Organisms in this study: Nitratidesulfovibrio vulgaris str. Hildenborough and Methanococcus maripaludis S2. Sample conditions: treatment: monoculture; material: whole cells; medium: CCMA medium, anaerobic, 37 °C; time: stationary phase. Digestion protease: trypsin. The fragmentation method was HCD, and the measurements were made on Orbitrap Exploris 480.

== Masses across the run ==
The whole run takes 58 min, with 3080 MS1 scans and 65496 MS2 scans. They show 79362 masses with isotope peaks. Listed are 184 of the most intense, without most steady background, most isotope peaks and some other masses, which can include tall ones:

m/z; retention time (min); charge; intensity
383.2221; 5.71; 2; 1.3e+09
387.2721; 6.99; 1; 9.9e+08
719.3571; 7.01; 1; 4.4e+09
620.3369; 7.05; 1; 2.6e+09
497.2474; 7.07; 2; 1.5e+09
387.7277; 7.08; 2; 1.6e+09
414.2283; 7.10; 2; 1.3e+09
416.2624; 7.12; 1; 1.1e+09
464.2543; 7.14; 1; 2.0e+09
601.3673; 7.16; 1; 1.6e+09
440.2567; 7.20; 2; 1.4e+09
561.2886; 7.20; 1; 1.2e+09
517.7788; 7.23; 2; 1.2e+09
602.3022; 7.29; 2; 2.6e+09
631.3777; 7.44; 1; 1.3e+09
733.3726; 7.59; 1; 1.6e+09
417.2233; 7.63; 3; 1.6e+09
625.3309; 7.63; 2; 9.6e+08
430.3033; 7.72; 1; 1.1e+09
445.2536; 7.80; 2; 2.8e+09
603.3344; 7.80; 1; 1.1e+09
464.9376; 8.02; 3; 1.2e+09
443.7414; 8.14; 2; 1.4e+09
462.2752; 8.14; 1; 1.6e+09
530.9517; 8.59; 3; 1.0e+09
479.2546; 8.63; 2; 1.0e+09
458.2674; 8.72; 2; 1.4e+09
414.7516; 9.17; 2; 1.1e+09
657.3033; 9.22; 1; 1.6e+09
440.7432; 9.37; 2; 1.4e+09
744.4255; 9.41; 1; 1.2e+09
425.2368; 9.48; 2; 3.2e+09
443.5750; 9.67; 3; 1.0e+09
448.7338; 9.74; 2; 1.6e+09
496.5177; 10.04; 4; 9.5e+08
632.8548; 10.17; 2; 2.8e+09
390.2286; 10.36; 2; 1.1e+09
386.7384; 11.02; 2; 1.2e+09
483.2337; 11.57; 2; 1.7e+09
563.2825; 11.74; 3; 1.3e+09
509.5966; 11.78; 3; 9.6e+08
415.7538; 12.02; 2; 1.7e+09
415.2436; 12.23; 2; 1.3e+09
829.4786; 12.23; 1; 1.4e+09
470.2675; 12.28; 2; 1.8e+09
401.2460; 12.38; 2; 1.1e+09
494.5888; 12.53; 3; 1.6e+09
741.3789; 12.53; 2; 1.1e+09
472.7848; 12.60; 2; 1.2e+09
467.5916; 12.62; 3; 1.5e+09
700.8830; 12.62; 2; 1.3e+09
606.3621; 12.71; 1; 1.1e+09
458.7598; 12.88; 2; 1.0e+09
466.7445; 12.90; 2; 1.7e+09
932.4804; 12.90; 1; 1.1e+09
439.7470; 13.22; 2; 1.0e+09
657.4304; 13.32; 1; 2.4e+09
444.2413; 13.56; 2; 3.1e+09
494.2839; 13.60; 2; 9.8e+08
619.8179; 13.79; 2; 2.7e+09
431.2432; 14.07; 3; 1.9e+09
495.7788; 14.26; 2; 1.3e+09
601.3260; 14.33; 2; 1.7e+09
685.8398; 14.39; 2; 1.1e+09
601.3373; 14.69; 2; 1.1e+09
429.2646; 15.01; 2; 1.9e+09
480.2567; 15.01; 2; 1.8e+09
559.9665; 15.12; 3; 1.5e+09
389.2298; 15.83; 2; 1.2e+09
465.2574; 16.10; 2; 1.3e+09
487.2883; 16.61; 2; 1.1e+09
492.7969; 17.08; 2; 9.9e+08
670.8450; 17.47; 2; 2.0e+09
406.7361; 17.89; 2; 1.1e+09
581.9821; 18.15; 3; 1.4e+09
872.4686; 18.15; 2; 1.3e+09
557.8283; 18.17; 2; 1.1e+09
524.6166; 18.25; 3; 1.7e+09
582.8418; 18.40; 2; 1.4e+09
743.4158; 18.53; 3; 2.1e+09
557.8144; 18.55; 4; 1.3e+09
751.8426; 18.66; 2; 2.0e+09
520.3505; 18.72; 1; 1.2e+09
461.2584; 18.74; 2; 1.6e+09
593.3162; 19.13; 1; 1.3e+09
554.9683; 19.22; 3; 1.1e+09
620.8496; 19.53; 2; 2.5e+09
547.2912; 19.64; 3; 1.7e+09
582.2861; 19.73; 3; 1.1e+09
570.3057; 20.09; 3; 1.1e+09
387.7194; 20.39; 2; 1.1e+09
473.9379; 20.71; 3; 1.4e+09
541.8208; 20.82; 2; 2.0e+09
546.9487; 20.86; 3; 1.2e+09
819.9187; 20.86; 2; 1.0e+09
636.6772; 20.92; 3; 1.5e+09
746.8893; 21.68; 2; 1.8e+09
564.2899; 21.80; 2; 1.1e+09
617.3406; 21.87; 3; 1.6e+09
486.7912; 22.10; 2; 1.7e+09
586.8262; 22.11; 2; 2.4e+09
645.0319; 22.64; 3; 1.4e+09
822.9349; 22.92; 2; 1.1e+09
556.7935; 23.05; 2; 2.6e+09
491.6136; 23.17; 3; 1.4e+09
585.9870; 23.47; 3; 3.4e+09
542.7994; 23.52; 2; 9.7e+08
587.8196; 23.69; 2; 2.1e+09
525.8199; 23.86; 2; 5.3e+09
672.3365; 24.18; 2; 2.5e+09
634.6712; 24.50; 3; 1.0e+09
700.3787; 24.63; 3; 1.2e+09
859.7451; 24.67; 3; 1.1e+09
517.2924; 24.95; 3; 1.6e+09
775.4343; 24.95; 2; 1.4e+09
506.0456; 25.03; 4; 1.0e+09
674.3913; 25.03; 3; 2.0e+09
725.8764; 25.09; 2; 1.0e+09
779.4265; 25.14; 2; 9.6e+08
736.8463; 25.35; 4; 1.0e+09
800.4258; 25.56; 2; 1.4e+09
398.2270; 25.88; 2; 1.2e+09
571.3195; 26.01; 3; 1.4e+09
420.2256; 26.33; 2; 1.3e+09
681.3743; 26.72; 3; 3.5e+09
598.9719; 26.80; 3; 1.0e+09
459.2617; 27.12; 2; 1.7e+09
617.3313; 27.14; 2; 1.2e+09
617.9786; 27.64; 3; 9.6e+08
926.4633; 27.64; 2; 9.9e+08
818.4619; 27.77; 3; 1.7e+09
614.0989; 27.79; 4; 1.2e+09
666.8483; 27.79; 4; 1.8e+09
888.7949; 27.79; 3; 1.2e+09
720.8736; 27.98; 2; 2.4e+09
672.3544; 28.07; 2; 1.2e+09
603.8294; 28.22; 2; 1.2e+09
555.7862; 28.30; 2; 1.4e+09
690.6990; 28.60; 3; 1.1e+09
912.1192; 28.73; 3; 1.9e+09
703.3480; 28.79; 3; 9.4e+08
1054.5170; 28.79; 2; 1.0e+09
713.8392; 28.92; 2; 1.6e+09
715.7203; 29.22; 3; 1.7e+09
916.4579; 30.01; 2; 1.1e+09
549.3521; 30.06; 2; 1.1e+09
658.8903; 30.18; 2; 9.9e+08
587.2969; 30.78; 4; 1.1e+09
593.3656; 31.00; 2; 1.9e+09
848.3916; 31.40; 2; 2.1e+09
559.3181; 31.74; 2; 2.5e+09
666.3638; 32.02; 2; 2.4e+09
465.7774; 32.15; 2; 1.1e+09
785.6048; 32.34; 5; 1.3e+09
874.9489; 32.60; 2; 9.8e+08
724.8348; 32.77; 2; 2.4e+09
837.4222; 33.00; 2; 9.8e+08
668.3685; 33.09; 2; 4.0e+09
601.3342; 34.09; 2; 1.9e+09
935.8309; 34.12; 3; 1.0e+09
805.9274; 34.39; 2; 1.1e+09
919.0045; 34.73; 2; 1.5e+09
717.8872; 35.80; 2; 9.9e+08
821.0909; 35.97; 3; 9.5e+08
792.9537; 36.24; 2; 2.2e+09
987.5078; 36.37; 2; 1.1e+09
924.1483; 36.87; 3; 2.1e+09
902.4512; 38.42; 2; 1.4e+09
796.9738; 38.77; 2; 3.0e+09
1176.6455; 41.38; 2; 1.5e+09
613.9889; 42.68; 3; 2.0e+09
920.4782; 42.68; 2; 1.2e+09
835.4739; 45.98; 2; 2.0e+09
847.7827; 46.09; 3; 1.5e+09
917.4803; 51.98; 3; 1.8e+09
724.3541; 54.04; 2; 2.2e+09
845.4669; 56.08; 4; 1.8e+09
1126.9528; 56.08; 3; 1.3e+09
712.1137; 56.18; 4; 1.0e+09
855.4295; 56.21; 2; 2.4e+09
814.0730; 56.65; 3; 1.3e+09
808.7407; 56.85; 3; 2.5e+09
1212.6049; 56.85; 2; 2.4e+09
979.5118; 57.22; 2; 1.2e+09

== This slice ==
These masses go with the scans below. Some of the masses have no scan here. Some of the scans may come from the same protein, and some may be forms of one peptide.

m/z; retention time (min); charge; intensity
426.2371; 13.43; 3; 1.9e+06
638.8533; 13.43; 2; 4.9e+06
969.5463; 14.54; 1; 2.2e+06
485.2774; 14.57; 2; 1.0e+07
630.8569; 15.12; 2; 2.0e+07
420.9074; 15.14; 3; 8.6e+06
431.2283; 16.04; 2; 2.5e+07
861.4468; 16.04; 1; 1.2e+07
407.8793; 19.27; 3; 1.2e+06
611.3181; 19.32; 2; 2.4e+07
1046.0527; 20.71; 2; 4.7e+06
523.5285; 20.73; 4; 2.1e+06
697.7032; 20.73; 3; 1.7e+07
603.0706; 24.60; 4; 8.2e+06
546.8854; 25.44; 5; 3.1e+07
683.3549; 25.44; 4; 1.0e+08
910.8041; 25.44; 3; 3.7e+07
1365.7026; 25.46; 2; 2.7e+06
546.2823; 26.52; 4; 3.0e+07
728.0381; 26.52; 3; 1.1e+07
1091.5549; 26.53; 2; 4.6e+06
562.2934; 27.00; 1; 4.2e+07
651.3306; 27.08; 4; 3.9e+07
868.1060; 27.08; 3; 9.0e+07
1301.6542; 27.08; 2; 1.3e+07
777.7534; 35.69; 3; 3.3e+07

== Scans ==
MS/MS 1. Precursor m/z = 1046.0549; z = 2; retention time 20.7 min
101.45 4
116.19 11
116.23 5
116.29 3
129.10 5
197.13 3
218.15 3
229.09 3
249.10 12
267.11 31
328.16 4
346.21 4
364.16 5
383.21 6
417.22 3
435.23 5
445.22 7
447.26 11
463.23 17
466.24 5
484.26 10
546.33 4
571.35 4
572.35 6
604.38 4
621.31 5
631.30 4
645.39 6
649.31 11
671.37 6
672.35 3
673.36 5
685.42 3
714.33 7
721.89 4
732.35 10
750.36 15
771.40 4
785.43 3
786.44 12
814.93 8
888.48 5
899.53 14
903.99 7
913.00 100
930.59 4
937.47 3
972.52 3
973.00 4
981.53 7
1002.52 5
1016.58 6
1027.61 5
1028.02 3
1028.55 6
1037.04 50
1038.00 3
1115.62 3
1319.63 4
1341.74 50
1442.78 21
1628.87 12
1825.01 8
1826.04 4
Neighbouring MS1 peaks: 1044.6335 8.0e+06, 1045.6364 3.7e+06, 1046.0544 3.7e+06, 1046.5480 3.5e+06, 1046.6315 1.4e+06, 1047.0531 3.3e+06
Fragment annotation: 218.15 = y(2)+, 346.21 = y(3)+, 447.26 = y(4)+, 546.33 = y(5)+, 645.39 = y(6)+, 888.48 = y(8)+, 1016.58 = y(9)+, 1341.74 = y(12)+, 671.37 = y(12)++, 1442.78 = y(13)+, 721.89 = y(13)++, 1628.87 = y(14)+, 814.93 = y(14)++, 1825.01 = y(16)+, 913.00 = y(16)++, 981.53 = y(17)++, 267.11 = b(2)+, 364.16 = b(3)+, 463.23 = b(4)+, 649.31 = b(5)+, 750.36 = b(6)+, 937.47 = b(16)++, 973.00 = b(17)++, 129.10 = y(1)-H2O+, 903.99 = y(16)-H2O++, 972.52 = y(17)-H2O++, 249.10 = b(2)-H2O+, 445.22 = b(4)-H2O+, 631.30 = b(5)-H2O+, 732.35 = b(6)-H2O+, 435.23 = a(4)+, 621.31 = a(5)+, 1037.04 = parent-H2O++, 197.13 = int PV, 383.21 = int PVW, 484.26 = int PVWT
Suggested sequence: EHPVWTPEVKQDVVTQAK
Reliability: 0.99

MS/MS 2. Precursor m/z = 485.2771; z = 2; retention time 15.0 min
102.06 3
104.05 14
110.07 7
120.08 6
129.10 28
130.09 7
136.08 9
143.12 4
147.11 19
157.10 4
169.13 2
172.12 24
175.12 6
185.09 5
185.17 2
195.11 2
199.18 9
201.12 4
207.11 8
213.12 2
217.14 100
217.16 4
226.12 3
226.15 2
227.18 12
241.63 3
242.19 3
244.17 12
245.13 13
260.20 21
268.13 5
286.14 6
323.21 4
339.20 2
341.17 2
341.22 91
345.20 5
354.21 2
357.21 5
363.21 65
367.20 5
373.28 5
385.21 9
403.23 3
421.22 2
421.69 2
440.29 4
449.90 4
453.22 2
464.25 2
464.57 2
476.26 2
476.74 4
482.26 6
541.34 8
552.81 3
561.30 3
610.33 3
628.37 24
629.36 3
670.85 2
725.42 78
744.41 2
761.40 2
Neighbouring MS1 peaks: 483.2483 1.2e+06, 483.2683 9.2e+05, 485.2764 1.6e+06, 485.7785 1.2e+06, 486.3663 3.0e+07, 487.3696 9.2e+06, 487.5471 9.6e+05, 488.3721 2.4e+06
Fragment annotation: 147.11 = y(1)+, 244.17 = y(2)+, 341.22 = y(3)+, 440.29 = y(4)+, 541.34 = y(5)+, 628.37 = y(6)+, 725.42 = y(7)+, 363.21 = y(7)++, 245.13 = b(2)+, 129.10 = y(1)-H2O+, 130.09 = y(1)-NH3+, 323.21 = y(3)-H2O+, 217.14 = a(2)+, 157.10 = int PS-CO, 185.09 = int PS, 195.11 = int PP, 201.12 = int TV, 268.13 = int PST-H2O, 286.14 = int PST, 385.21 = int PSTV, 482.26 = int PSTVP, 104.05 = imm. M
Suggested sequence: MIPSTVPPK
Reliability: 0.99

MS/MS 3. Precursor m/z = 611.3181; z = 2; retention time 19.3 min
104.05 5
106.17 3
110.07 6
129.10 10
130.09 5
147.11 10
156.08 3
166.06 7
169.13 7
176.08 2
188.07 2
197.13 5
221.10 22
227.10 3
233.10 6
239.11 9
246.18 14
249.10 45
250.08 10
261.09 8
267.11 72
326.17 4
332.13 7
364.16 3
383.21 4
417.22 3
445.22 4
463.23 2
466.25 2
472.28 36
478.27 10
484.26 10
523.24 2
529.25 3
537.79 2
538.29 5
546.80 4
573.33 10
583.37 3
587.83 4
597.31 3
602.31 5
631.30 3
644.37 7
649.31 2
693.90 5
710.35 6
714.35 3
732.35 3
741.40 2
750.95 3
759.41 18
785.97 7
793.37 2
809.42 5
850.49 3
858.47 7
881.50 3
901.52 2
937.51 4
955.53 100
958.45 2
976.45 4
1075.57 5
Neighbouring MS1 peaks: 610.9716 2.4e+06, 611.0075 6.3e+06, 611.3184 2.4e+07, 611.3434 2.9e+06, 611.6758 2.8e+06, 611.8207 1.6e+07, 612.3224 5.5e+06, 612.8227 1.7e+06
Compared with scan 1, this peptide measures about 869.47 Da lighter. Shared peaks include that scan's b(2)+, b(3)+, b(4)+ and b(5)+. Shifted by that mass, divided by the ion's charge: scan 1's y(12)+ to 472.28 (y(4)+ here), y(13)+ to 573.33 (y(5)+ here), y(14)+ to 759.41 (y(6)+ here), y(16)+ to 955.53 (y(8)+ here), y(16)++ to 478.27 (y(8)++ here).
Fragment annotation: 147.11 = y(1)+, 246.18 = y(2)+, 472.28 = y(4)+, 573.33 = y(5)+, 759.41 = y(6)+, 858.47 = y(7)+, 955.53 = y(8)+, 478.27 = y(8)++, 546.80 = y(9)++, 267.11 = b(2)+, 364.16 = b(3)+, 463.23 = b(4)+, 649.31 = b(5)+, 976.45 = b(8)+, 129.10 = y(1)-H2O+, 130.09 = y(1)-NH3+, 741.40 = y(6)-H2O+, 937.51 = y(8)-H2O+, 1075.57 = y(9)-NH3+, 537.79 = y(9)-H2O++, 249.10 = b(2)-H2O+, 445.22 = b(4)-H2O+, 631.30 = b(5)-H2O+, 732.35 = b(6)-H2O+, 958.45 = b(8)-H2O+, 239.11 = a(2)+, 602.31 = parent-H2O++, 169.13 = int PV-CO, 197.13 = int PV, 227.10 = int PE, 326.17 = int PEV, 383.21 = int PVW, 484.26 = int PVWT, 710.35 = int PVWTPE, 110.07 = imm. H
Suggested sequence: EHPVWTPEVK
Reliability: 0.99

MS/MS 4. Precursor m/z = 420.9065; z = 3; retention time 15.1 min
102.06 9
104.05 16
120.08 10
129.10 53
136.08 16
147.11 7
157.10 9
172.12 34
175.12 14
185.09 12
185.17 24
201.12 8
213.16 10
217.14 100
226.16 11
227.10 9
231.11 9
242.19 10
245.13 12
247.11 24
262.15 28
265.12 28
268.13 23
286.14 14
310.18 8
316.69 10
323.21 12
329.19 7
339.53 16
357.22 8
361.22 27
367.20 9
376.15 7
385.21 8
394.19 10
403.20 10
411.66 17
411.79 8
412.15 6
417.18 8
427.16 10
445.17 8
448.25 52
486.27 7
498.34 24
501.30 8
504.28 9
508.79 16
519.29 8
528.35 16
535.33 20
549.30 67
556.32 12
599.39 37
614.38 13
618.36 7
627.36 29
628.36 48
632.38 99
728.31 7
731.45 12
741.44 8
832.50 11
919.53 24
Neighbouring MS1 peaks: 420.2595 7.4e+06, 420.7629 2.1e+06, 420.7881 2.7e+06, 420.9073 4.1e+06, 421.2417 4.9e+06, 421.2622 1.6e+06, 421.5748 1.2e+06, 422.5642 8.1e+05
Compared with scan 2, this peptide measures about 291.16 Da heavier. Shared peaks include scan 2's b(2)+ and y(1)+. Shifted by that mass: that scan's y(2)+ to 535.33 (y(4)+ here), y(3)+ to 632.38 (y(5)+ here), y(4)+ to 731.45 (y(6)+ here), y(5)+ to 832.50 (y(7)+ here), y(6)+ to 919.53 (y(8)+ here).
Fragment annotation: 147.11 = y(1)+, 310.18 = y(2)+, 535.33 = y(4)+, 632.38 = y(5)+, 316.69 = y(5)++, 731.45 = y(6)+, 832.50 = y(7)+, 919.53 = y(8)+, 508.79 = y(9)++, 339.53 = y(9)+++, 245.13 = b(2)+, 129.10 = y(1)-H2O+, 217.14 = a(2)+, 268.13 = int PST-H2O, 286.14 = int PST, 323.21 = int PPK, 385.21 = int PSTV, 486.27 = int PPKY, 104.05 = imm. M, 136.08 = imm. Y
Suggested sequence: MIPSTVPPKYK
Reliability: 0.99

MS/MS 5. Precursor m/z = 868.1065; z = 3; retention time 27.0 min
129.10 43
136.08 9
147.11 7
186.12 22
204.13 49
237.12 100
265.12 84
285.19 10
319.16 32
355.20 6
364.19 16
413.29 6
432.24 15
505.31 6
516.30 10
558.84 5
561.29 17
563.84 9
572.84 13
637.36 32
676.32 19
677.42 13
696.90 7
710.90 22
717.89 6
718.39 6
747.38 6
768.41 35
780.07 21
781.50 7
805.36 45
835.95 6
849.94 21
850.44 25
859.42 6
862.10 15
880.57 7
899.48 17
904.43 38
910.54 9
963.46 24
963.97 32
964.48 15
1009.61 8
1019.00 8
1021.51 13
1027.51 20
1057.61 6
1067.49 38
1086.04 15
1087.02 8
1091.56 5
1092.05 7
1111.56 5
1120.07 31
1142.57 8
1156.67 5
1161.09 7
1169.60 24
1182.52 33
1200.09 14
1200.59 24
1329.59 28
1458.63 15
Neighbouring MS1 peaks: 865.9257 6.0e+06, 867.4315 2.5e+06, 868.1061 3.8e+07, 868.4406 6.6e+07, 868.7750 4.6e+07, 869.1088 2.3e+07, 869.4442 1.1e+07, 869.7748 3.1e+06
Fragment annotation: 147.11 = y(1)+, 204.13 = y(2)+, 319.16 = y(3)+, 432.24 = y(4)+, 561.29 = y(5)+, 676.32 = y(6)+, 805.36 = y(7)+, 904.43 = y(8)+, 1067.49 = y(9)+, 1182.52 = y(10)+, 1329.59 = y(11)+, 1458.63 = y(12)+, 963.46 = y(16)++, 1027.51 = y(17)++, 1120.07 = y(19)++, 1169.60 = y(20)++, 780.07 = y(20)+++, 265.12 = b(2)+, 364.19 = b(3)+, 516.30 = b(9)++, 572.84 = b(10)++, 637.36 = b(11)++, 710.90 = b(12)++, 768.41 = b(13)++, 849.94 = b(14)++, 899.48 = b(15)++, 1021.51 = b(17)++, 1142.57 = b(19)++, 1200.09 = b(20)++, 129.10 = y(1)-H2O+, 186.12 = y(2)-H2O+, 1019.00 = y(17)-NH3++, 1111.56 = y(19)-NH3++, 1161.09 = y(20)-NH3++, 563.84 = b(10)-H2O++, 237.12 = a(2)+, 862.10 = parent-H2O+++, 285.19 = int VGK, 355.20 = int KPE, 413.29 = int VGKK, 136.08 = imm. Y, 850.44 = b(14)++ iso1, 963.97 = y(16)++ iso1, 1200.59 = b(20)++ iso1
Suggested sequence: TYVGKKPEKLEFDYVEDEIDGK
Reliability: 0.99

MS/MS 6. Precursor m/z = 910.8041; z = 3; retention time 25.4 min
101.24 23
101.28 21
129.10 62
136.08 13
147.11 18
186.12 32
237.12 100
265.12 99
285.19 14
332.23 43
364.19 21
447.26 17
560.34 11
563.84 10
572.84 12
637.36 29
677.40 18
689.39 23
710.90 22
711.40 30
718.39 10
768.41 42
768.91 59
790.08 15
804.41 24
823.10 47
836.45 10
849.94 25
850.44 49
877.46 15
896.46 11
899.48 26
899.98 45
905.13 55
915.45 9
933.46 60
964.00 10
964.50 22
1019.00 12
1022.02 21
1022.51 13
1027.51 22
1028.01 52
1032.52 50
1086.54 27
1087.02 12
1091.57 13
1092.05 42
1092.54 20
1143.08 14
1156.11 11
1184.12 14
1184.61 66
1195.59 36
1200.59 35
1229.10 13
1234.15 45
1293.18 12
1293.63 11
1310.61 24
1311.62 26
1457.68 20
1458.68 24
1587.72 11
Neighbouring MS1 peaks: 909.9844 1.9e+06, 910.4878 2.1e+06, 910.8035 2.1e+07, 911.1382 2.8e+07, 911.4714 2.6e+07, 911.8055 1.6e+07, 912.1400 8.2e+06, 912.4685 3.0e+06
Relative to scan 5, this peptide measures about 128.09 Da heavier. Shared peaks include scan 5's b(3)+, b(10)++, b(11)++, b(12)++, b(13)++, b(14)++, b(15)++ and y(1)+. Shifted by that mass: that scan's y(2)+ to 332.23 (y(3)+ here), y(3)+ to 447.26 (y(4)+ here), y(4)+ to 560.34 (y(5)+ here), y(5)+ to 689.39 (y(6)+ here), y(6)+ to 804.41 (y(7)+ here).
Fragment annotation: 147.11 = y(1)+, 332.23 = y(3)+, 447.26 = y(4)+, 560.34 = y(5)+, 689.39 = y(6)+, 804.41 = y(7)+, 933.46 = y(8)+, 1032.52 = y(9)+, 1195.59 = y(10)+, 1310.61 = y(11)+, 1457.68 = y(12)+, 1027.51 = y(17)++, 1184.12 = y(20)++, 265.12 = b(2)+, 364.19 = b(3)+, 677.40 = b(6)+, 572.84 = b(10)++, 637.36 = b(11)++, 710.90 = b(12)++, 768.41 = b(13)++, 849.94 = b(14)++, 899.48 = b(15)++, 964.00 = b(16)++, 129.10 = y(1)-H2O+, 915.45 = y(8)-H2O+, 1019.00 = y(17)-NH3++, 563.84 = b(10)-H2O++, 237.12 = a(2)+, 905.13 = parent-NH3+++, 186.12 = int GK, 285.19 = int VGK, 136.08 = imm. Y, 711.40 = b(12)++ iso1, 768.91 = b(13)++ iso1, 850.44 = b(14)++ iso1, 899.98 = b(15)++ iso1, 964.50 = b(16)++ iso1, 1311.62 = y(11)+ iso1, 1458.68 = y(12)+ iso1
Suggested sequence: TYVGKKPEKLEFDYVEDEIDGKK
Reliability: 0.99

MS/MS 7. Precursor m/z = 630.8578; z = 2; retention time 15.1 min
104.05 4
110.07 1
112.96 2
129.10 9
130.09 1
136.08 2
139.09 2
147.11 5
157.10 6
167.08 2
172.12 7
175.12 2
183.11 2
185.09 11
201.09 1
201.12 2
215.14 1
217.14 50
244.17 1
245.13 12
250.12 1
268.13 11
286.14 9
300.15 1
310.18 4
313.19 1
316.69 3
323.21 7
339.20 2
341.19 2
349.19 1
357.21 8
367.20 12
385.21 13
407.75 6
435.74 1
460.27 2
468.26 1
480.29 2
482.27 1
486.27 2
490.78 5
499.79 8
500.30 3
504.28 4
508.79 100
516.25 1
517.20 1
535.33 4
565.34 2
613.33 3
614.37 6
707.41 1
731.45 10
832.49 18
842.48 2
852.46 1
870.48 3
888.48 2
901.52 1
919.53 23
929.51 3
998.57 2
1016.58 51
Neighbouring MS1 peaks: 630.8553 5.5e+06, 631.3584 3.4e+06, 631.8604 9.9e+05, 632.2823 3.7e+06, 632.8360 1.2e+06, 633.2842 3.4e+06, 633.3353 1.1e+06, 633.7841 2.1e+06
Same neutral mass as scan 4, in a different charge state and at about the same time. Shared peaks include that scan's y(1)+, y(2)+, y(4)+, y(5)++, y(6)+, y(7)+, y(8)+ and y(9)++.
Fragment annotation: 147.11 = y(1)+, 310.18 = y(2)+, 535.33 = y(4)+, 316.69 = y(5)++, 731.45 = y(6)+, 832.49 = y(7)+, 919.53 = y(8)+, 460.27 = y(8)++, 1016.58 = y(9)+, 508.79 = y(9)++, 565.34 = y(10)++, 245.13 = b(2)+, 129.10 = y(1)-H2O+, 130.09 = y(1)-NH3+, 407.75 = y(7)-H2O++, 901.52 = y(8)-H2O+, 998.57 = y(9)-H2O+, 499.79 = y(9)-H2O++, 217.14 = a(2)+, 157.10 = int PS-CO, 167.08 = int PS-H2O, 183.11 = int TV-H2O, 185.09 = int PS, 201.12 = int TV, 268.13 = int PST-H2O, 286.14 = int PST, 323.21 = int PPK, 385.21 = int PSTV, 482.27 = int PSTVP, 486.27 = int PPKY, 104.05 = imm. M, 136.08 = imm. Y
Suggested sequence: MIPSTVPPKYK
Reliability: 0.99

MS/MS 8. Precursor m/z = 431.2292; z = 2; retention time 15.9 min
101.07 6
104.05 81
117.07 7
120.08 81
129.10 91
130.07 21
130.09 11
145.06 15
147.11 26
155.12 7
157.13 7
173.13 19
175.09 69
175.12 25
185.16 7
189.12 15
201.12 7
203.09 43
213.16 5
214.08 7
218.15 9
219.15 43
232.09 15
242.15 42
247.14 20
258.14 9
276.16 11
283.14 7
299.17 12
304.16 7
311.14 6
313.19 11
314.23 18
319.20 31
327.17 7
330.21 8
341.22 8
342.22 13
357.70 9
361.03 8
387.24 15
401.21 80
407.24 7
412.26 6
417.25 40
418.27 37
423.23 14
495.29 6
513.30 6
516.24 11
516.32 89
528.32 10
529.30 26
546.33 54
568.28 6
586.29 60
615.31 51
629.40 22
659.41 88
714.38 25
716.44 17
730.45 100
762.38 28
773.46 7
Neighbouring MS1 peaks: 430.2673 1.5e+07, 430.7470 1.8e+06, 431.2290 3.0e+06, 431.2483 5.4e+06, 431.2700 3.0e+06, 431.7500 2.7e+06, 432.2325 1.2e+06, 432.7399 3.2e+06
Fragment annotation: 175.12 = y(1)+, 304.16 = y(2)+, 401.21 = y(3)+, 516.24 = y(4)+, 615.31 = y(5)+, 762.38 = y(6)+, 247.14 = b(2)+, 219.15 = a(2)+, 120.08 = imm. F
Suggested sequence: VFVDPER
Reliability: 0.99
Probable second peptide in the scan: SGSIVLER/2 at m/z 430.75, with 145.06 = b(2)+, 232.09 = b(3)+, 417.25 = y(3)+, 516.32 = y(4)+, 629.40 = y(5)+, 716.44 = y(6)+

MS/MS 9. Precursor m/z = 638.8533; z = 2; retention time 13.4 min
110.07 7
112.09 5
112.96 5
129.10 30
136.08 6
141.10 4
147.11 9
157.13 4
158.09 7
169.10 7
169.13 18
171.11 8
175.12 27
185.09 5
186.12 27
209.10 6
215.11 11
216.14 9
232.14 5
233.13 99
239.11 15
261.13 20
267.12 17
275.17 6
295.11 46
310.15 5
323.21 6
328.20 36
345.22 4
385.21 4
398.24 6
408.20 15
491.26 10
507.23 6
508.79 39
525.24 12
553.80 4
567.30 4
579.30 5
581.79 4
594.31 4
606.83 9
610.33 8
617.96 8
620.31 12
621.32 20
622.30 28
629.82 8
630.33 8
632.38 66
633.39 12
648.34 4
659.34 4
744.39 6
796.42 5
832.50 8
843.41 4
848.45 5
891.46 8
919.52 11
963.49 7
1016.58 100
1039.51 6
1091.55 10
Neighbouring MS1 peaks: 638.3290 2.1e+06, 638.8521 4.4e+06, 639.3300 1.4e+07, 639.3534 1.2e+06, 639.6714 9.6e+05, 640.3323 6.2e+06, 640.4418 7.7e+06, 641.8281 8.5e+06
Compared with scan 7, this peptide measures about 15.99 Da heavier. The peaks in common include scan 7's y(1)+, y(7)+, y(8)+, y(9)+ and y(9)++. Shifted by that mass: scan 7's b(2)+ to 261.13.
Fragment annotation: 147.11 = y(1)+, 632.38 = y(5)+, 832.50 = y(7)+, 919.52 = y(8)+, 1016.58 = y(9)+, 508.79 = y(9)++, 261.13 = b(2)+, 129.10 = y(1)-H2O+, 233.13 = a(2)+, 323.21 = int PPK, 385.21 = int PSTV, 136.08 = imm. Y
Suggested sequence: M[Oxidation]IPSTVPPKYK
Reliability: 0.98

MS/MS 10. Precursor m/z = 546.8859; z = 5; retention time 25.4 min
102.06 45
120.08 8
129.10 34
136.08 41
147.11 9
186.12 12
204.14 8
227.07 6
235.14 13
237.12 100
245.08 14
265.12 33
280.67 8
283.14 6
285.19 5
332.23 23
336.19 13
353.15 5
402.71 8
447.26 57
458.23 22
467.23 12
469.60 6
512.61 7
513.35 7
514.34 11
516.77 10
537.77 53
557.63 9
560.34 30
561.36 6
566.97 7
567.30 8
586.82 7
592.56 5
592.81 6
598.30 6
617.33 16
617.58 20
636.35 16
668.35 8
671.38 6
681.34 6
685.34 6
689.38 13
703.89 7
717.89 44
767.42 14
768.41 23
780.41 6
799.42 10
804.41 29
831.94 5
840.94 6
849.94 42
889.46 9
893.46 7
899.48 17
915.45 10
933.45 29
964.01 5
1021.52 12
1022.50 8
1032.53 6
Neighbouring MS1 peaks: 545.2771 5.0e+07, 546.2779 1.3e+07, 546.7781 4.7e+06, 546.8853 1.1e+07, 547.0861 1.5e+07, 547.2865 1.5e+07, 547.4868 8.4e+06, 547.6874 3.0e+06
Same neutral mass as scan 6, in a different charge state and at about the same time. The peaks in common include scan 6's y(1)+, y(3)+, y(4)+, y(5)+, y(6)+, y(7)+, y(8)+ and y(9)+.
Fragment annotation: 147.11 = y(1)+, 332.23 = y(3)+, 447.26 = y(4)+, 560.34 = y(5)+, 280.67 = y(5)++, 689.38 = y(6)+, 804.41 = y(7)+, 402.71 = y(7)++, 933.45 = y(8)+, 467.23 = y(8)++, 1032.53 = y(9)+, 516.77 = y(9)++, 598.30 = y(10)++, 685.34 = y(17)+++, 265.12 = b(2)+, 768.41 = b(13)++, 512.61 = b(13)+++, 849.94 = b(14)++, 566.97 = b(14)+++, 899.48 = b(15)++, 964.01 = b(16)++, 1021.52 = b(17)++, 681.34 = b(17)+++, 129.10 = y(1)-H2O+, 671.38 = y(6)-H2O+, 915.45 = y(8)-H2O+, 458.23 = y(8)-H2O++, 840.94 = b(14)-H2O++, 237.12 = a(2)+, 336.19 = a(3)+, 186.12 = int GK, 227.07 = int ED-H2O, 245.08 = int ED, 285.19 = int VGK, 102.06 = imm. E, 120.08 = imm. F, 136.08 = imm. Y, 567.30 = b(14)+++ iso1
Suggested sequence: TYVGKKPEKLEFDYVEDEIDGKK
Reliability: 0.98

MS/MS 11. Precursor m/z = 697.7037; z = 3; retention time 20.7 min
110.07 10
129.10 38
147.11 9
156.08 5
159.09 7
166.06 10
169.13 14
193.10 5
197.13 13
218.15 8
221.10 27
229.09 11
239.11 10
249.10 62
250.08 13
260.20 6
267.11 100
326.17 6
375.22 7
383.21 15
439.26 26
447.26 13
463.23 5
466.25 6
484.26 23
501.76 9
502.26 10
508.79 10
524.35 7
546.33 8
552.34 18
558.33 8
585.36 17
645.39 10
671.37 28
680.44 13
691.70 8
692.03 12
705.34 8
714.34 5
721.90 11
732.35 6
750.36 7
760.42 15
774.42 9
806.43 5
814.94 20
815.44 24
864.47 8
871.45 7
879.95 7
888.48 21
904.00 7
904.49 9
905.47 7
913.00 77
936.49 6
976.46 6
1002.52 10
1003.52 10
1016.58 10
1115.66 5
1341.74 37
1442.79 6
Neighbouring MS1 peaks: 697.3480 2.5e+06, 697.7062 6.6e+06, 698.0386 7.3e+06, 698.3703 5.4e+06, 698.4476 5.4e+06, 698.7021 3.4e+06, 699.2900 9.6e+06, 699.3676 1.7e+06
The same neutral mass as scan 1, at another charge and at about the same time. The peaks in common include that scan's y(8)+, y(9)+, y(12)+, y(12)++, y(13)+, y(13)++, y(14)++ and y(16)++.
Fragment annotation: 147.11 = y(1)+, 218.15 = y(2)+, 447.26 = y(4)+, 546.33 = y(5)+, 645.39 = y(6)+, 760.42 = y(7)+, 888.48 = y(8)+, 1016.58 = y(9)+, 508.79 = y(9)++, 558.33 = y(10)++, 1341.74 = y(12)+, 671.37 = y(12)++, 1442.79 = y(13)+, 721.90 = y(13)++, 814.94 = y(14)++, 864.47 = y(15)++, 913.00 = y(16)++, 267.11 = b(2)+, 463.23 = b(4)+, 750.36 = b(6)+, 976.46 = b(8)+, 129.10 = y(1)-H2O+, 871.45 = y(8)-NH3+, 904.00 = y(16)-H2O++, 904.49 = y(16)-NH3++, 249.10 = b(2)-H2O+, 732.35 = b(6)-H2O+, 239.11 = a(2)+, 691.70 = parent-H2O+++, 692.03 = parent-NH3+++, 169.13 = int PV-CO, 197.13 = int PV, 326.17 = int PEV, 383.21 = int PVW, 484.26 = int PVWT, 110.07 = imm. H, 159.09 = imm. W, 815.44 = y(14)++ iso1
Suggested sequence: EHPVWTPEVKQDVVTQAK
Reliability: 0.99

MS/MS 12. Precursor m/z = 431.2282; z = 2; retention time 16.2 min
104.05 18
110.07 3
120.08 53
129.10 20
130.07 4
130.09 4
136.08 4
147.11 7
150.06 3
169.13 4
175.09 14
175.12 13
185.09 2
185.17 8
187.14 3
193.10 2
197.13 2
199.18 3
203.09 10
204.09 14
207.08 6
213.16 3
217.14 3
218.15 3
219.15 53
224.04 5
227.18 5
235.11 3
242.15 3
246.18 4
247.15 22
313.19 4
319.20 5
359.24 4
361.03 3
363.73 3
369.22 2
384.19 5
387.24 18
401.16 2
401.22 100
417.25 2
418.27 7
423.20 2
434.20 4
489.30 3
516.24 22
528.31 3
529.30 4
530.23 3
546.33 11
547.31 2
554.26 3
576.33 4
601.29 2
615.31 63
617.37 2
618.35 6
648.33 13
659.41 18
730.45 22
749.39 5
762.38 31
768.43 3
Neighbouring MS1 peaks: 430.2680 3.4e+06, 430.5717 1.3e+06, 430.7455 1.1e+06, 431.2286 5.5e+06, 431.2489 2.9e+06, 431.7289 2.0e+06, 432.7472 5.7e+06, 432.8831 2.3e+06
The same precursor as scan 8 and at about the same time. Recurring here: scan 8's b(2)+, y(1)+, y(3)+, y(4)+, y(5)+ and y(6)+.
Fragment annotation: 175.12 = y(1)+, 401.22 = y(3)+, 516.24 = y(4)+, 615.31 = y(5)+, 762.38 = y(6)+, 247.15 = b(2)+, 384.19 = y(3)-NH3+, 219.15 = a(2)+, 120.08 = imm. F
Suggested sequence: VFVDPER
Reliability: 0.99

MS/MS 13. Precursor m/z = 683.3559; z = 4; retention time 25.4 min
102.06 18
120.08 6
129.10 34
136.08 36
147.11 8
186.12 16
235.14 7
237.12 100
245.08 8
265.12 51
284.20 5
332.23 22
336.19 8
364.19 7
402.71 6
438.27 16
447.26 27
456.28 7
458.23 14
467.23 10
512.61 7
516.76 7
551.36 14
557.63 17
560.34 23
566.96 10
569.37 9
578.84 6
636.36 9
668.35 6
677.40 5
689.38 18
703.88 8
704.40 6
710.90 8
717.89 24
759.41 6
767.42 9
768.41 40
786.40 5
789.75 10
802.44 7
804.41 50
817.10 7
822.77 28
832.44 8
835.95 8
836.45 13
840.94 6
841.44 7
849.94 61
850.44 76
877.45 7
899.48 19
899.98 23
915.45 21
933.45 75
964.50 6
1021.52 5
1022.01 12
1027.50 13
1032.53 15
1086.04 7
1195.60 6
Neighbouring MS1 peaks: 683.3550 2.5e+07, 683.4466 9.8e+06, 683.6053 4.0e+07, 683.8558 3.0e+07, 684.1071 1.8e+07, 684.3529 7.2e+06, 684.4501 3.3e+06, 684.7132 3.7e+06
The same neutral mass as scan 10, at another charge and at about the same time. Recurring here: that scan's y(5)+, y(6)+, y(7)+, y(7)++, y(8)+, y(8)++, y(9)+ and y(9)++.
Fragment annotation: 147.11 = y(1)+, 332.23 = y(3)+, 447.26 = y(4)+, 560.34 = y(5)+, 689.38 = y(6)+, 804.41 = y(7)+, 402.71 = y(7)++, 933.45 = y(8)+, 467.23 = y(8)++, 1032.53 = y(9)+, 516.76 = y(9)++, 1195.60 = y(10)+, 1027.50 = y(17)++, 789.75 = y(20)+++, 822.77 = y(21)+++, 265.12 = b(2)+, 364.19 = b(3)+, 677.40 = b(6)+, 710.90 = b(12)++, 768.41 = b(13)++, 512.61 = b(13)+++, 849.94 = b(14)++, 566.96 = b(14)+++, 899.48 = b(15)++, 1021.52 = b(17)++, 1086.04 = b(18)++, 129.10 = y(1)-H2O+, 786.40 = y(7)-H2O+, 915.45 = y(8)-H2O+, 458.23 = y(8)-H2O++, 759.41 = b(13)-H2O++, 840.94 = b(14)-H2O++, 841.44 = b(14)-NH3++, 237.12 = a(2)+, 336.19 = a(3)+, 186.12 = int GK, 245.08 = int ED, 102.06 = imm. E, 120.08 = imm. F, 136.08 = imm. Y, 850.44 = b(14)++ iso1, 899.98 = b(15)++ iso1
Suggested sequence: TYVGKKPEKLEFDYVEDEIDGKK
Reliability: 0.99

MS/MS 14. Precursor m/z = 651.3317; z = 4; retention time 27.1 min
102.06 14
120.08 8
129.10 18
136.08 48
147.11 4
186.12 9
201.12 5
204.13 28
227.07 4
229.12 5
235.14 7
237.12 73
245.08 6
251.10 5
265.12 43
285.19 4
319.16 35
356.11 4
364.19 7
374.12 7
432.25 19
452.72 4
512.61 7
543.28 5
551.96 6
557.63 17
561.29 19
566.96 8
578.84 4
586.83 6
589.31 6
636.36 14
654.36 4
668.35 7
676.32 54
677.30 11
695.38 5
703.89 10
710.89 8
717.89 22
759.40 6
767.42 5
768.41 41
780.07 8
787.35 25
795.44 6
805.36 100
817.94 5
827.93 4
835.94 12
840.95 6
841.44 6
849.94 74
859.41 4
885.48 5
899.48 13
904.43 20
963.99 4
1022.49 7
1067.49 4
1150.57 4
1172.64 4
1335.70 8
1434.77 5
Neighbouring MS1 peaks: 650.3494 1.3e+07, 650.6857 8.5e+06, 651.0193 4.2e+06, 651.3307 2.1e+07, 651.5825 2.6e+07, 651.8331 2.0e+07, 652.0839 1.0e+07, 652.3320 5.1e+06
Same neutral mass as scan 5, at another charge and at about the same time. Recurring here: that scan's y(3)+, y(4)+, y(5)+, y(6)+, y(7)+, y(8)+, y(9)+ and y(20)+++.
Fragment annotation: 147.11 = y(1)+, 204.13 = y(2)+, 319.16 = y(3)+, 432.25 = y(4)+, 561.29 = y(5)+, 676.32 = y(6)+, 805.36 = y(7)+, 904.43 = y(8)+, 452.72 = y(8)++, 1067.49 = y(9)+, 780.07 = y(20)+++, 265.12 = b(2)+, 364.19 = b(3)+, 710.89 = b(12)++, 768.41 = b(13)++, 512.61 = b(13)+++, 849.94 = b(14)++, 566.96 = b(14)+++, 899.48 = b(15)++, 129.10 = y(1)-H2O+, 186.12 = y(2)-H2O+, 543.28 = y(5)-H2O+, 787.35 = y(7)-H2O+, 885.48 = b(8)-H2O+, 759.40 = b(13)-H2O++, 840.95 = b(14)-H2O++, 841.44 = b(14)-NH3++, 237.12 = a(2)+, 201.12 = int VE-CO, 227.07 = int ED-H2O, 229.12 = int VE, 245.08 = int ED, 285.19 = int VGK, 356.11 = int EDE-H2O, 374.12 = int EDE, 102.06 = imm. E, 120.08 = imm. F, 136.08 = imm. Y
Suggested sequence: TYVGKKPEKLEFDYVEDEIDGK
Reliability: 0.99

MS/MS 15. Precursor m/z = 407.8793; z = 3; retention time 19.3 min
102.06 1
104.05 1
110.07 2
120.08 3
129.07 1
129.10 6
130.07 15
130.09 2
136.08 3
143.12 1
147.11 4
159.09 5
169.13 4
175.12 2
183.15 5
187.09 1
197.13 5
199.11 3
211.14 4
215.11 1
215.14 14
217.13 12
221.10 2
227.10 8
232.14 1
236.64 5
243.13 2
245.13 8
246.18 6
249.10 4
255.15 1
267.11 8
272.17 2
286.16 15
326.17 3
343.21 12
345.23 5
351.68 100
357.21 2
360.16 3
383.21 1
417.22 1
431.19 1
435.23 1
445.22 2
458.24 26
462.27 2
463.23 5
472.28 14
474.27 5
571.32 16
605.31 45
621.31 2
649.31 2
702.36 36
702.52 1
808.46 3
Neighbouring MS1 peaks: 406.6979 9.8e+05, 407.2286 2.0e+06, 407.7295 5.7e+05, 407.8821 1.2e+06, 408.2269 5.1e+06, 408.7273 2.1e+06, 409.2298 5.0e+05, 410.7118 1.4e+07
Same neutral mass as scan 3, in a different charge state and at about the same time. Shared peaks include that scan's b(2)+, b(4)+, b(5)+, y(1)+, y(2)+ and y(4)+.
Fragment annotation: 147.11 = y(1)+, 246.18 = y(2)+, 472.28 = y(4)+, 236.64 = y(4)++, 267.11 = b(2)+, 463.23 = b(4)+, 649.31 = b(5)+, 129.10 = y(1)-H2O+, 130.09 = y(1)-NH3+, 357.21 = y(3)-H2O+, 249.10 = b(2)-H2O+, 445.22 = b(4)-H2O+, 102.06 = a(1)+, 435.23 = a(4)+, 110.07 = imm. H, 159.09 = imm. W
Suggested sequence: EHPVWTPEVK
Reliability: 0.90
Probable second peptide in the scan: IPFDAPR/2 at m/z 408.23, with 175.12 = y(1)+, 211.14 = b(2)+, 272.17 = y(2)+, 343.21 = y(3)+, 458.24 = y(4)+, 605.31 = y(5)+, 702.36 = y(6)+

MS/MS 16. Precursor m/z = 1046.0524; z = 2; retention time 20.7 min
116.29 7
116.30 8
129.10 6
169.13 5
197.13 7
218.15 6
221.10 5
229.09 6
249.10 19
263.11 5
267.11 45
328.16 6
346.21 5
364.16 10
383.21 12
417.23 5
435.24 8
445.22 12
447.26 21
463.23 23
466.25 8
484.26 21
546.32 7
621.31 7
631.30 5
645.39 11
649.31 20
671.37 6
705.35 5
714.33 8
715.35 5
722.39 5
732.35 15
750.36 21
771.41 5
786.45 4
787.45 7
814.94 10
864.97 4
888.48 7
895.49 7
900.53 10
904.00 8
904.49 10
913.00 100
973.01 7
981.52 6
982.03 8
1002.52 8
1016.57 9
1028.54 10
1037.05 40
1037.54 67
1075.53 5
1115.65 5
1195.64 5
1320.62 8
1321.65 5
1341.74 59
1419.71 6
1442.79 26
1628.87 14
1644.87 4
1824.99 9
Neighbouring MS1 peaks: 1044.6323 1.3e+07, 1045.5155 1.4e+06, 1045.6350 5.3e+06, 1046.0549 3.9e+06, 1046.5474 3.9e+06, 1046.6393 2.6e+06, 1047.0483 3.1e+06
The same neutral mass as scan 11, at another charge and at about the same time. Shared peaks include that scan's y(6)+, y(8)+, y(9)+, y(12)+, y(12)++, y(13)+, y(14)++ and y(16)++.
Fragment annotation: 218.15 = y(2)+, 346.21 = y(3)+, 447.26 = y(4)+, 546.32 = y(5)+, 645.39 = y(6)+, 888.48 = y(8)+, 1016.57 = y(9)+, 1115.65 = y(10)+, 1341.74 = y(12)+, 671.37 = y(12)++, 1442.79 = y(13)+, 1628.87 = y(14)+, 814.94 = y(14)++, 1824.99 = y(16)+, 913.00 = y(16)++, 981.52 = y(17)++, 267.11 = b(2)+, 364.16 = b(3)+, 463.23 = b(4)+, 649.31 = b(5)+, 750.36 = b(6)+, 1075.53 = b(9)+, 973.01 = b(17)++, 129.10 = y(1)-H2O+, 904.00 = y(16)-H2O++, 904.49 = y(16)-NH3++, 249.10 = b(2)-H2O+, 445.22 = b(4)-H2O+, 631.30 = b(5)-H2O+, 732.35 = b(6)-H2O+, 715.35 = b(12)-NH3++, 435.24 = a(4)+, 621.31 = a(5)+, 1037.05 = parent-H2O++, 1037.54 = parent-NH3++, 169.13 = int PV-CO, 197.13 = int PV, 383.21 = int PVW, 484.26 = int PVWT, 982.03 = y(17)++ iso1
Suggested sequence: EHPVWTPEVKQDVVTQAK
Reliability: 0.99

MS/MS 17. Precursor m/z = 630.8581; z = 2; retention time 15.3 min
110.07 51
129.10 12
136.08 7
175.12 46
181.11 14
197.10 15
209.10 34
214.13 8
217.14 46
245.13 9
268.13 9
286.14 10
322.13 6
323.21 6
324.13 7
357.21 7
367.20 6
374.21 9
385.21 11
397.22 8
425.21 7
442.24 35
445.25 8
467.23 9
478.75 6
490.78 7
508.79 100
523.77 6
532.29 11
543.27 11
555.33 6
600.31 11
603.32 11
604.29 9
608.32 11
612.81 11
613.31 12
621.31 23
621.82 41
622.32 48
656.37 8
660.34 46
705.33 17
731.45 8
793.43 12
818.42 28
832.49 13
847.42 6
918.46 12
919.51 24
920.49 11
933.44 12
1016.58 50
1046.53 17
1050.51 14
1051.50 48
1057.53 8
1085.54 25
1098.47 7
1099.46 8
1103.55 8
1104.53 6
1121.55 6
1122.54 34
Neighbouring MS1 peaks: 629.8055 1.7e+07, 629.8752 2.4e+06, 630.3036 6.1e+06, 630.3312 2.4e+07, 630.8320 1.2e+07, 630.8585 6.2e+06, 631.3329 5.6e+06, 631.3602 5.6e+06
The same precursor as scan 7 and at about the same time. The peaks in common include that scan's b(2)+, y(6)+, y(7)+, y(8)+, y(9)+ and y(9)++.
Fragment annotation: 731.45 = y(6)+, 832.49 = y(7)+, 919.51 = y(8)+, 1016.58 = y(9)+, 508.79 = y(9)++, 245.13 = b(2)+, 129.10 = y(1)-H2O+, 217.14 = a(2)+, 268.13 = int PST-H2O, 286.14 = int PST, 323.21 = int PPK, 385.21 = int PSTV, 136.08 = imm. Y
Suggested sequence: MIPSTVPPKYK
Reliability: 0.90
Probable second peptide in the scan: GRLDITHYER/2 at m/z 630.33, with 175.12 = y(1)+, 214.13 = b(2)+, 442.24 = b(4)+, 467.23 = y(3)+, 555.33 = b(5)+, 705.33 = y(5)+, 793.43 = b(7)+, 818.42 = y(6)+, 933.44 = y(7)+, 1046.53 = y(8)+, 1085.54 = b(9)+

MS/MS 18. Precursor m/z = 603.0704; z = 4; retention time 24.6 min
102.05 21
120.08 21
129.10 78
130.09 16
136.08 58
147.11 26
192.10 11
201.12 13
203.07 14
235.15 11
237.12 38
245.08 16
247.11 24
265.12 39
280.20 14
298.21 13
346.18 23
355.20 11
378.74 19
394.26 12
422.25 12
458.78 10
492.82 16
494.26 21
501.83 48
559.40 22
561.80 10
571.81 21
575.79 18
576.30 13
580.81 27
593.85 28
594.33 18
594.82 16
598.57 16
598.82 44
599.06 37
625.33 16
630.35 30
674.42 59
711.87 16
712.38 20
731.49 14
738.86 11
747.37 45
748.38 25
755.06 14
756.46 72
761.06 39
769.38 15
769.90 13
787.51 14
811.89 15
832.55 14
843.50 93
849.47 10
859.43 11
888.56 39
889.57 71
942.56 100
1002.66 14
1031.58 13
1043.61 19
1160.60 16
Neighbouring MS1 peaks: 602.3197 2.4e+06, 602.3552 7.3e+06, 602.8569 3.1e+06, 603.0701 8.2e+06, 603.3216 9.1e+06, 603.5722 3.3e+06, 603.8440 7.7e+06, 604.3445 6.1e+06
Fragment annotation: 147.11 = y(1)+, 559.40 = y(5)+, 280.20 = y(5)++, 674.42 = y(6)+, 787.51 = y(7)+, 394.26 = y(7)++, 458.78 = y(8)++, 1031.58 = y(9)+, 1160.60 = y(10)+, 580.81 = y(10)++, 630.35 = y(11)++, 711.87 = y(12)++, 769.38 = y(13)++, 761.06 = y(19)+++, 355.20 = b(3)+, 494.26 = b(8)++, 575.79 = b(9)++, 625.33 = b(10)++, 747.37 = b(12)++, 811.89 = b(13)++, 755.06 = b(19)+++, 129.10 = y(1)-H2O+, 130.09 = y(1)-NH3+, 571.81 = y(10)-H2O++, 738.86 = b(12)-NH3++, 859.43 = b(14)-H2O++, 598.57 = parent-H2O++++, 598.82 = parent-NH3++++, 102.05 = imm. E, 120.08 = imm. F, 136.08 = imm. Y, 599.06 = parent-NH3++++ iso1, 712.38 = y(12)++ iso1
Suggested sequence: KPEKLEFDYVEDEIDGKKVK
Reliability: 0.99
Probable second peptide in the scan: YTVSPNVSVLK/2 at m/z 603.84, with 265.12 = b(2)+, 756.46 = y(7)+, 843.50 = y(8)+, 942.56 = y(9)+, 1043.61 = y(10)+

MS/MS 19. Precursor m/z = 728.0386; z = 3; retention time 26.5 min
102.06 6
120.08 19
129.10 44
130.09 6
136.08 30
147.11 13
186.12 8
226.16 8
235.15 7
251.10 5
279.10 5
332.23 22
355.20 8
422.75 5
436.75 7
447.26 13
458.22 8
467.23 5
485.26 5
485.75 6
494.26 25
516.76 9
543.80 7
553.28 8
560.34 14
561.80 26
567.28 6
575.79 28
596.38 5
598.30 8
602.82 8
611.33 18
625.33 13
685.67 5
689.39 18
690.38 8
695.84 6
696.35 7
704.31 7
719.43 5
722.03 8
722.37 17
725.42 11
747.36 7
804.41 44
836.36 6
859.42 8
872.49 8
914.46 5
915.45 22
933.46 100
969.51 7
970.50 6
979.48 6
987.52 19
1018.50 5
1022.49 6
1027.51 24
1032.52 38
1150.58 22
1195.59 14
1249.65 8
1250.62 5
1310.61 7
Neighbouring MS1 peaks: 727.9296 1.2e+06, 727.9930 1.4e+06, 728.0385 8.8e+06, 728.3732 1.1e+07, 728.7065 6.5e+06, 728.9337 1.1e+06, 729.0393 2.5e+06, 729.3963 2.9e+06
Against scan 18, the neutral mass is about 227.16 Da lighter. The peaks in common include that scan's b(3)+, b(8)++, b(9)++, b(10)++, b(12)++ and y(1)+. Shifted by that mass, divided by the ion's charge: scan 18's y(6)+ to 447.26 (y(4)+ here), y(7)+ to 560.34 (y(5)+ here), y(9)+ to 804.41 (y(7)+ here), y(10)+ to 933.46 (y(8)+ here), y(10)++ to 467.23 (y(8)++ here).
Fragment annotation: 147.11 = y(1)+, 332.23 = y(3)+, 447.26 = y(4)+, 560.34 = y(5)+, 689.39 = y(6)+, 804.41 = y(7)+, 933.46 = y(8)+, 467.23 = y(8)++, 1032.52 = y(9)+, 516.76 = y(9)++, 1195.59 = y(10)+, 598.30 = y(10)++, 1310.61 = y(11)+, 914.46 = y(15)++, 1027.51 = y(17)++, 226.16 = b(2)+, 355.20 = b(3)+, 596.38 = b(5)+, 725.42 = b(6)+, 872.49 = b(7)+, 436.75 = b(7)++, 987.52 = b(8)+, 494.26 = b(8)++, 1150.58 = b(9)+, 575.79 = b(9)++, 1249.65 = b(10)+, 625.33 = b(10)++, 747.36 = b(12)++, 1018.50 = b(17)++, 129.10 = y(1)-H2O+, 130.09 = y(1)-NH3+, 915.45 = y(8)-H2O+, 458.22 = y(8)-H2O++, 969.51 = b(8)-H2O+, 970.50 = b(8)-NH3+, 485.26 = b(8)-H2O++, 485.75 = b(8)-NH3++, 567.28 = b(9)-NH3++, 859.42 = b(14)-H2O++, 722.03 = parent-H2O+++, 722.37 = parent-NH3+++, 186.12 = int GK, 251.10 = int DY-CO, 279.10 = int DY, 102.06 = imm. E, 120.08 = imm. F, 136.08 = imm. Y
Suggested sequence: KPEKLEFDYVEDEIDGKK
Reliability: 0.99

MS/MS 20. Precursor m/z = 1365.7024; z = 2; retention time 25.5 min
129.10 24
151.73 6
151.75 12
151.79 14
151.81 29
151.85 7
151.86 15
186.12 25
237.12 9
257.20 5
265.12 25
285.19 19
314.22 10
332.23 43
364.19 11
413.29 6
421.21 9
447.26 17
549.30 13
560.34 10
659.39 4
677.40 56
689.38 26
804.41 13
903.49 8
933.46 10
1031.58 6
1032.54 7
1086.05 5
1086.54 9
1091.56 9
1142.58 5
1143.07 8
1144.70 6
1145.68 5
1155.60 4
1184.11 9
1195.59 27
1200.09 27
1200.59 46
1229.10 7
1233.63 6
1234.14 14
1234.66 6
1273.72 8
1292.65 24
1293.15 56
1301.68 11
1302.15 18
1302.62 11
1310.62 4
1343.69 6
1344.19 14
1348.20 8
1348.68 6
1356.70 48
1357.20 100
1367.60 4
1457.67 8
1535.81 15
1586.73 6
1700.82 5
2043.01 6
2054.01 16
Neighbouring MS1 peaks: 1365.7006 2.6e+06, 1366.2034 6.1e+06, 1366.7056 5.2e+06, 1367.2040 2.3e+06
Same neutral mass as scan 6, in a different charge state and at about the same time. Recurring here: scan 6's y(5)+, y(6)+, y(7)+, y(8)+, y(10)+, y(11)+, y(12)+ and y(20)++.
Fragment annotation: 332.23 = y(3)+, 447.26 = y(4)+, 560.34 = y(5)+, 689.38 = y(6)+, 804.41 = y(7)+, 933.46 = y(8)+, 1195.59 = y(10)+, 1310.62 = y(11)+, 1457.67 = y(12)+, 1586.73 = y(13)+, 2054.01 = y(17)+, 1091.56 = y(18)++, 1155.60 = y(19)++, 1184.11 = y(20)++, 1233.63 = y(21)++, 265.12 = b(2)+, 364.19 = b(3)+, 421.21 = b(4)+, 549.30 = b(5)+, 677.40 = b(6)+, 903.49 = b(8)+, 1031.58 = b(9)+, 1273.72 = b(11)+, 1535.81 = b(13)+, 1086.05 = b(18)++, 1142.58 = b(19)++, 1200.09 = b(20)++, 1292.65 = b(22)++, 129.10 = y(1)-H2O+, 257.20 = y(2)-H2O+, 314.22 = y(3)-H2O+, 659.39 = b(6)-H2O+, 237.12 = a(2)+, 1356.70 = parent-H2O++, 1357.20 = parent-NH3++, 186.12 = int GK, 285.19 = int VGK, 413.29 = int VGKK, 1086.54 = b(18)++ iso1, 1143.07 = b(19)++ iso1, 1200.59 = b(20)++ iso1, 1234.14 = y(21)++ iso1, 1293.15 = b(22)++ iso1
Suggested sequence: TYVGKKPEKLEFDYVEDEIDGKK
Reliability: 0.99

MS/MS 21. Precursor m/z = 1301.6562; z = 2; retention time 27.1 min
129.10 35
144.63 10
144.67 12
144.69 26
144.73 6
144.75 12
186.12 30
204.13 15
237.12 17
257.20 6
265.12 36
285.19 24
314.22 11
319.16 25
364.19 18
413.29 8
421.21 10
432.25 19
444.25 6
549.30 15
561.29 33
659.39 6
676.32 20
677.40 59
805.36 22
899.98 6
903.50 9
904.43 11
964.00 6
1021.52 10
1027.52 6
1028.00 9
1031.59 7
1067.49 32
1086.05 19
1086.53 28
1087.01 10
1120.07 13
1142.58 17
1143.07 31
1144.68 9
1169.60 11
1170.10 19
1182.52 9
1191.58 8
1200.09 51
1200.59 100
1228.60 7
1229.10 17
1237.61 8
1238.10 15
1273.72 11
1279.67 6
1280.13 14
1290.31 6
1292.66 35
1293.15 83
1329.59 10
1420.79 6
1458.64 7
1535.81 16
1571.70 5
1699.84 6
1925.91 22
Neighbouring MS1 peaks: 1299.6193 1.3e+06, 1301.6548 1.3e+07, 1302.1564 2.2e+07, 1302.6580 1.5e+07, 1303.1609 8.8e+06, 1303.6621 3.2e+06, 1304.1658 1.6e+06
Same neutral mass as scan 14, in a different charge state and at about the same time. The peaks in common include that scan's y(2)+, y(3)+, y(4)+, y(5)+, y(6)+, y(7)+, y(8)+ and y(9)+.
Fragment annotation: 204.13 = y(2)+, 319.16 = y(3)+, 432.25 = y(4)+, 561.29 = y(5)+, 676.32 = y(6)+, 805.36 = y(7)+, 904.43 = y(8)+, 1067.49 = y(9)+, 1182.52 = y(10)+, 1329.59 = y(11)+, 1458.64 = y(12)+, 1571.70 = y(13)+, 1925.91 = y(16)+, 1027.52 = y(17)++, 1120.07 = y(19)++, 1169.60 = y(20)++, 265.12 = b(2)+, 364.19 = b(3)+, 421.21 = b(4)+, 549.30 = b(5)+, 677.40 = b(6)+, 903.50 = b(8)+, 1031.59 = b(9)+, 1144.68 = b(10)+, 1273.72 = b(11)+, 1420.79 = b(12)+, 1535.81 = b(13)+, 964.00 = b(16)++, 1021.52 = b(17)++, 1086.05 = b(18)++, 1142.58 = b(19)++, 1200.09 = b(20)++, 1228.60 = b(21)++, 129.10 = y(1)-H2O+, 186.12 = y(2)-H2O+, 659.39 = b(6)-H2O+, 1191.58 = b(20)-NH3++, 237.12 = a(2)+, 1292.66 = parent-H2O++, 1293.15 = parent-NH3++, 257.20 = int KK, 285.19 = int VGK, 314.22 = int GKK, 413.29 = int VGKK, 1143.07 = b(19)++ iso1, 1170.10 = y(20)++ iso1, 1200.59 = b(20)++ iso1, 1229.10 = b(21)++ iso1
Suggested sequence: TYVGKKPEKLEFDYVEDEIDGK
Reliability: 0.99

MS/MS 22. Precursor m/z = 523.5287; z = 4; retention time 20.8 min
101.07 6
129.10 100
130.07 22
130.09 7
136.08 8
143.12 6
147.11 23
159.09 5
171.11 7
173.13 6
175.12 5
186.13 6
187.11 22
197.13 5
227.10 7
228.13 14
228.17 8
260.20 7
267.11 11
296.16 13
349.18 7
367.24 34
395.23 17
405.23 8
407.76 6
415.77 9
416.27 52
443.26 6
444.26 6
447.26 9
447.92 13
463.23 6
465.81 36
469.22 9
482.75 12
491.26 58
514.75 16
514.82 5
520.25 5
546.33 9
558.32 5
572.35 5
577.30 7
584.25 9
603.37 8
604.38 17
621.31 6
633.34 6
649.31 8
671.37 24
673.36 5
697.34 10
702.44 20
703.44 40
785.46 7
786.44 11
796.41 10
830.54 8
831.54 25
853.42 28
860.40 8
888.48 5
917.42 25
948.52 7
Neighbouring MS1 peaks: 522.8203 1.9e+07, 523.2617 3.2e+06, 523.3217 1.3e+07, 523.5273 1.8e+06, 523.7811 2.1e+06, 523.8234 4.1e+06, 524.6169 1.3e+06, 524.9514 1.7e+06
The same neutral mass as scan 11, in a different charge state and at about the same time. Shared peaks include that scan's b(2)+, b(4)+, y(1)+, y(4)+, y(5)+, y(8)+, y(10)++ and y(12)++.
Fragment annotation: 147.11 = y(1)+, 447.26 = y(4)+, 546.33 = y(5)+, 888.48 = y(8)+, 558.32 = y(10)++, 671.37 = y(12)++, 447.92 = y(12)+++, 267.11 = b(2)+, 463.23 = b(4)+, 649.31 = b(5)+, 129.10 = y(1)-H2O+, 130.09 = y(1)-NH3+, 101.07 = imm. Q, 159.09 = imm. W
Suggested sequence: EHPVWTPEVKQDVVTQAK
Reliability: 0.90

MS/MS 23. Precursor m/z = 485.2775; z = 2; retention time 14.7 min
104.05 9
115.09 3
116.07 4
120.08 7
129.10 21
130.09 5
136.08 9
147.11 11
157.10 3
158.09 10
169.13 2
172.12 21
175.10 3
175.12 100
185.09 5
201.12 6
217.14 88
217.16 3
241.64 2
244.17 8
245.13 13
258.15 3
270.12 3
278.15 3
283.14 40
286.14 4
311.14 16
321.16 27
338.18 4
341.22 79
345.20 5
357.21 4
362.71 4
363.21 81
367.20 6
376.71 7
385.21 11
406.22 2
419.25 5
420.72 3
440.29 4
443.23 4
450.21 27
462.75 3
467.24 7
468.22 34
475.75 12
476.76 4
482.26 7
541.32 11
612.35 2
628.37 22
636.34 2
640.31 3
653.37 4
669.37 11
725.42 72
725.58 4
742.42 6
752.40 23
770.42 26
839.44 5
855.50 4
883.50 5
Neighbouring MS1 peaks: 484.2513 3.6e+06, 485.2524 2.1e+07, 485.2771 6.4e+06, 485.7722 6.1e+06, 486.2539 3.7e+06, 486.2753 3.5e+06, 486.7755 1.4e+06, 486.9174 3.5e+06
The same precursor as scan 2 and at about the same time. The peaks in common include that scan's b(2)+, y(1)+, y(2)+, y(3)+, y(4)+, y(6)+, y(7)+ and y(7)++.
Fragment annotation: 147.11 = y(1)+, 244.17 = y(2)+, 341.22 = y(3)+, 440.29 = y(4)+, 628.37 = y(6)+, 725.42 = y(7)+, 363.21 = y(7)++, 245.13 = b(2)+, 129.10 = y(1)-H2O+, 130.09 = y(1)-NH3+, 217.14 = a(2)+, 157.10 = int PS-CO, 185.09 = int PS, 201.12 = int TV, 286.14 = int PST, 385.21 = int PSTV, 482.26 = int PSTVP, 104.05 = imm. M
Suggested sequence: MIPSTVPPK
Reliability: 0.99

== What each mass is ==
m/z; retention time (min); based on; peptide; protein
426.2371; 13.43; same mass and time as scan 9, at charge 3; M[Oxidation]IPSTVPPKYK; gltB
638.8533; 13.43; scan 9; M[Oxidation]IPSTVPPKYK; gltB
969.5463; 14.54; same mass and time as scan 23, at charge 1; MIPSTVPPK; gltB
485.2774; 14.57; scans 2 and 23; MIPSTVPPK; gltB
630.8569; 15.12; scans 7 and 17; MIPSTVPPKYK; gltB
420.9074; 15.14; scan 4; MIPSTVPPKYK; gltB
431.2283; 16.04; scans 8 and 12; VFVDPER; gltB
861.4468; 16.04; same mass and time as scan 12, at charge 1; VFVDPER; gltB
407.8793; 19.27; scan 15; EHPVWTPEVK; gltB
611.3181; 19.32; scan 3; EHPVWTPEVK; gltB
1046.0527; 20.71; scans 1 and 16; EHPVWTPEVKQDVVTQAK; gltB
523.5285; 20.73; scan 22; EHPVWTPEVKQDVVTQAK; gltB
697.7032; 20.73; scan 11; EHPVWTPEVKQDVVTQAK; gltB
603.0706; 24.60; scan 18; KPEKLEFDYVEDEIDGKKVK; gltB
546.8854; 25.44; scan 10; TYVGKKPEKLEFDYVEDEIDGKK; gltB
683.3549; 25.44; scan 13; TYVGKKPEKLEFDYVEDEIDGKK; gltB
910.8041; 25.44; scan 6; TYVGKKPEKLEFDYVEDEIDGKK; gltB
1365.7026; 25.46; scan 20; TYVGKKPEKLEFDYVEDEIDGKK; gltB
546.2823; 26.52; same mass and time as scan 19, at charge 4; KPEKLEFDYVEDEIDGKK; gltB
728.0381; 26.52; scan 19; KPEKLEFDYVEDEIDGKK; gltB
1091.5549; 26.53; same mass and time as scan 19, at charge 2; KPEKLEFDYVEDEIDGKK; gltB
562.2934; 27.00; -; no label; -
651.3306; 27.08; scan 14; TYVGKKPEKLEFDYVEDEIDGK; gltB
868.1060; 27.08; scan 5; TYVGKKPEKLEFDYVEDEIDGK; gltB
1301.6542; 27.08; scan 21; TYVGKKPEKLEFDYVEDEIDGK; gltB
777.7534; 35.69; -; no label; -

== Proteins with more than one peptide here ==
- Scans 1, 2, 3, 4, 5, 6, 7, 8, 9, 10, 11, 12, 13, 14, 15, 16, 17, 18, 19, 20, 21, 22 and 23: 9 peptides of Archaeal glutamate synthase [NADPH] (gltB, Q6M137). These scans cover residues 1-18, 74-91 and 136-160 of its 510 residues.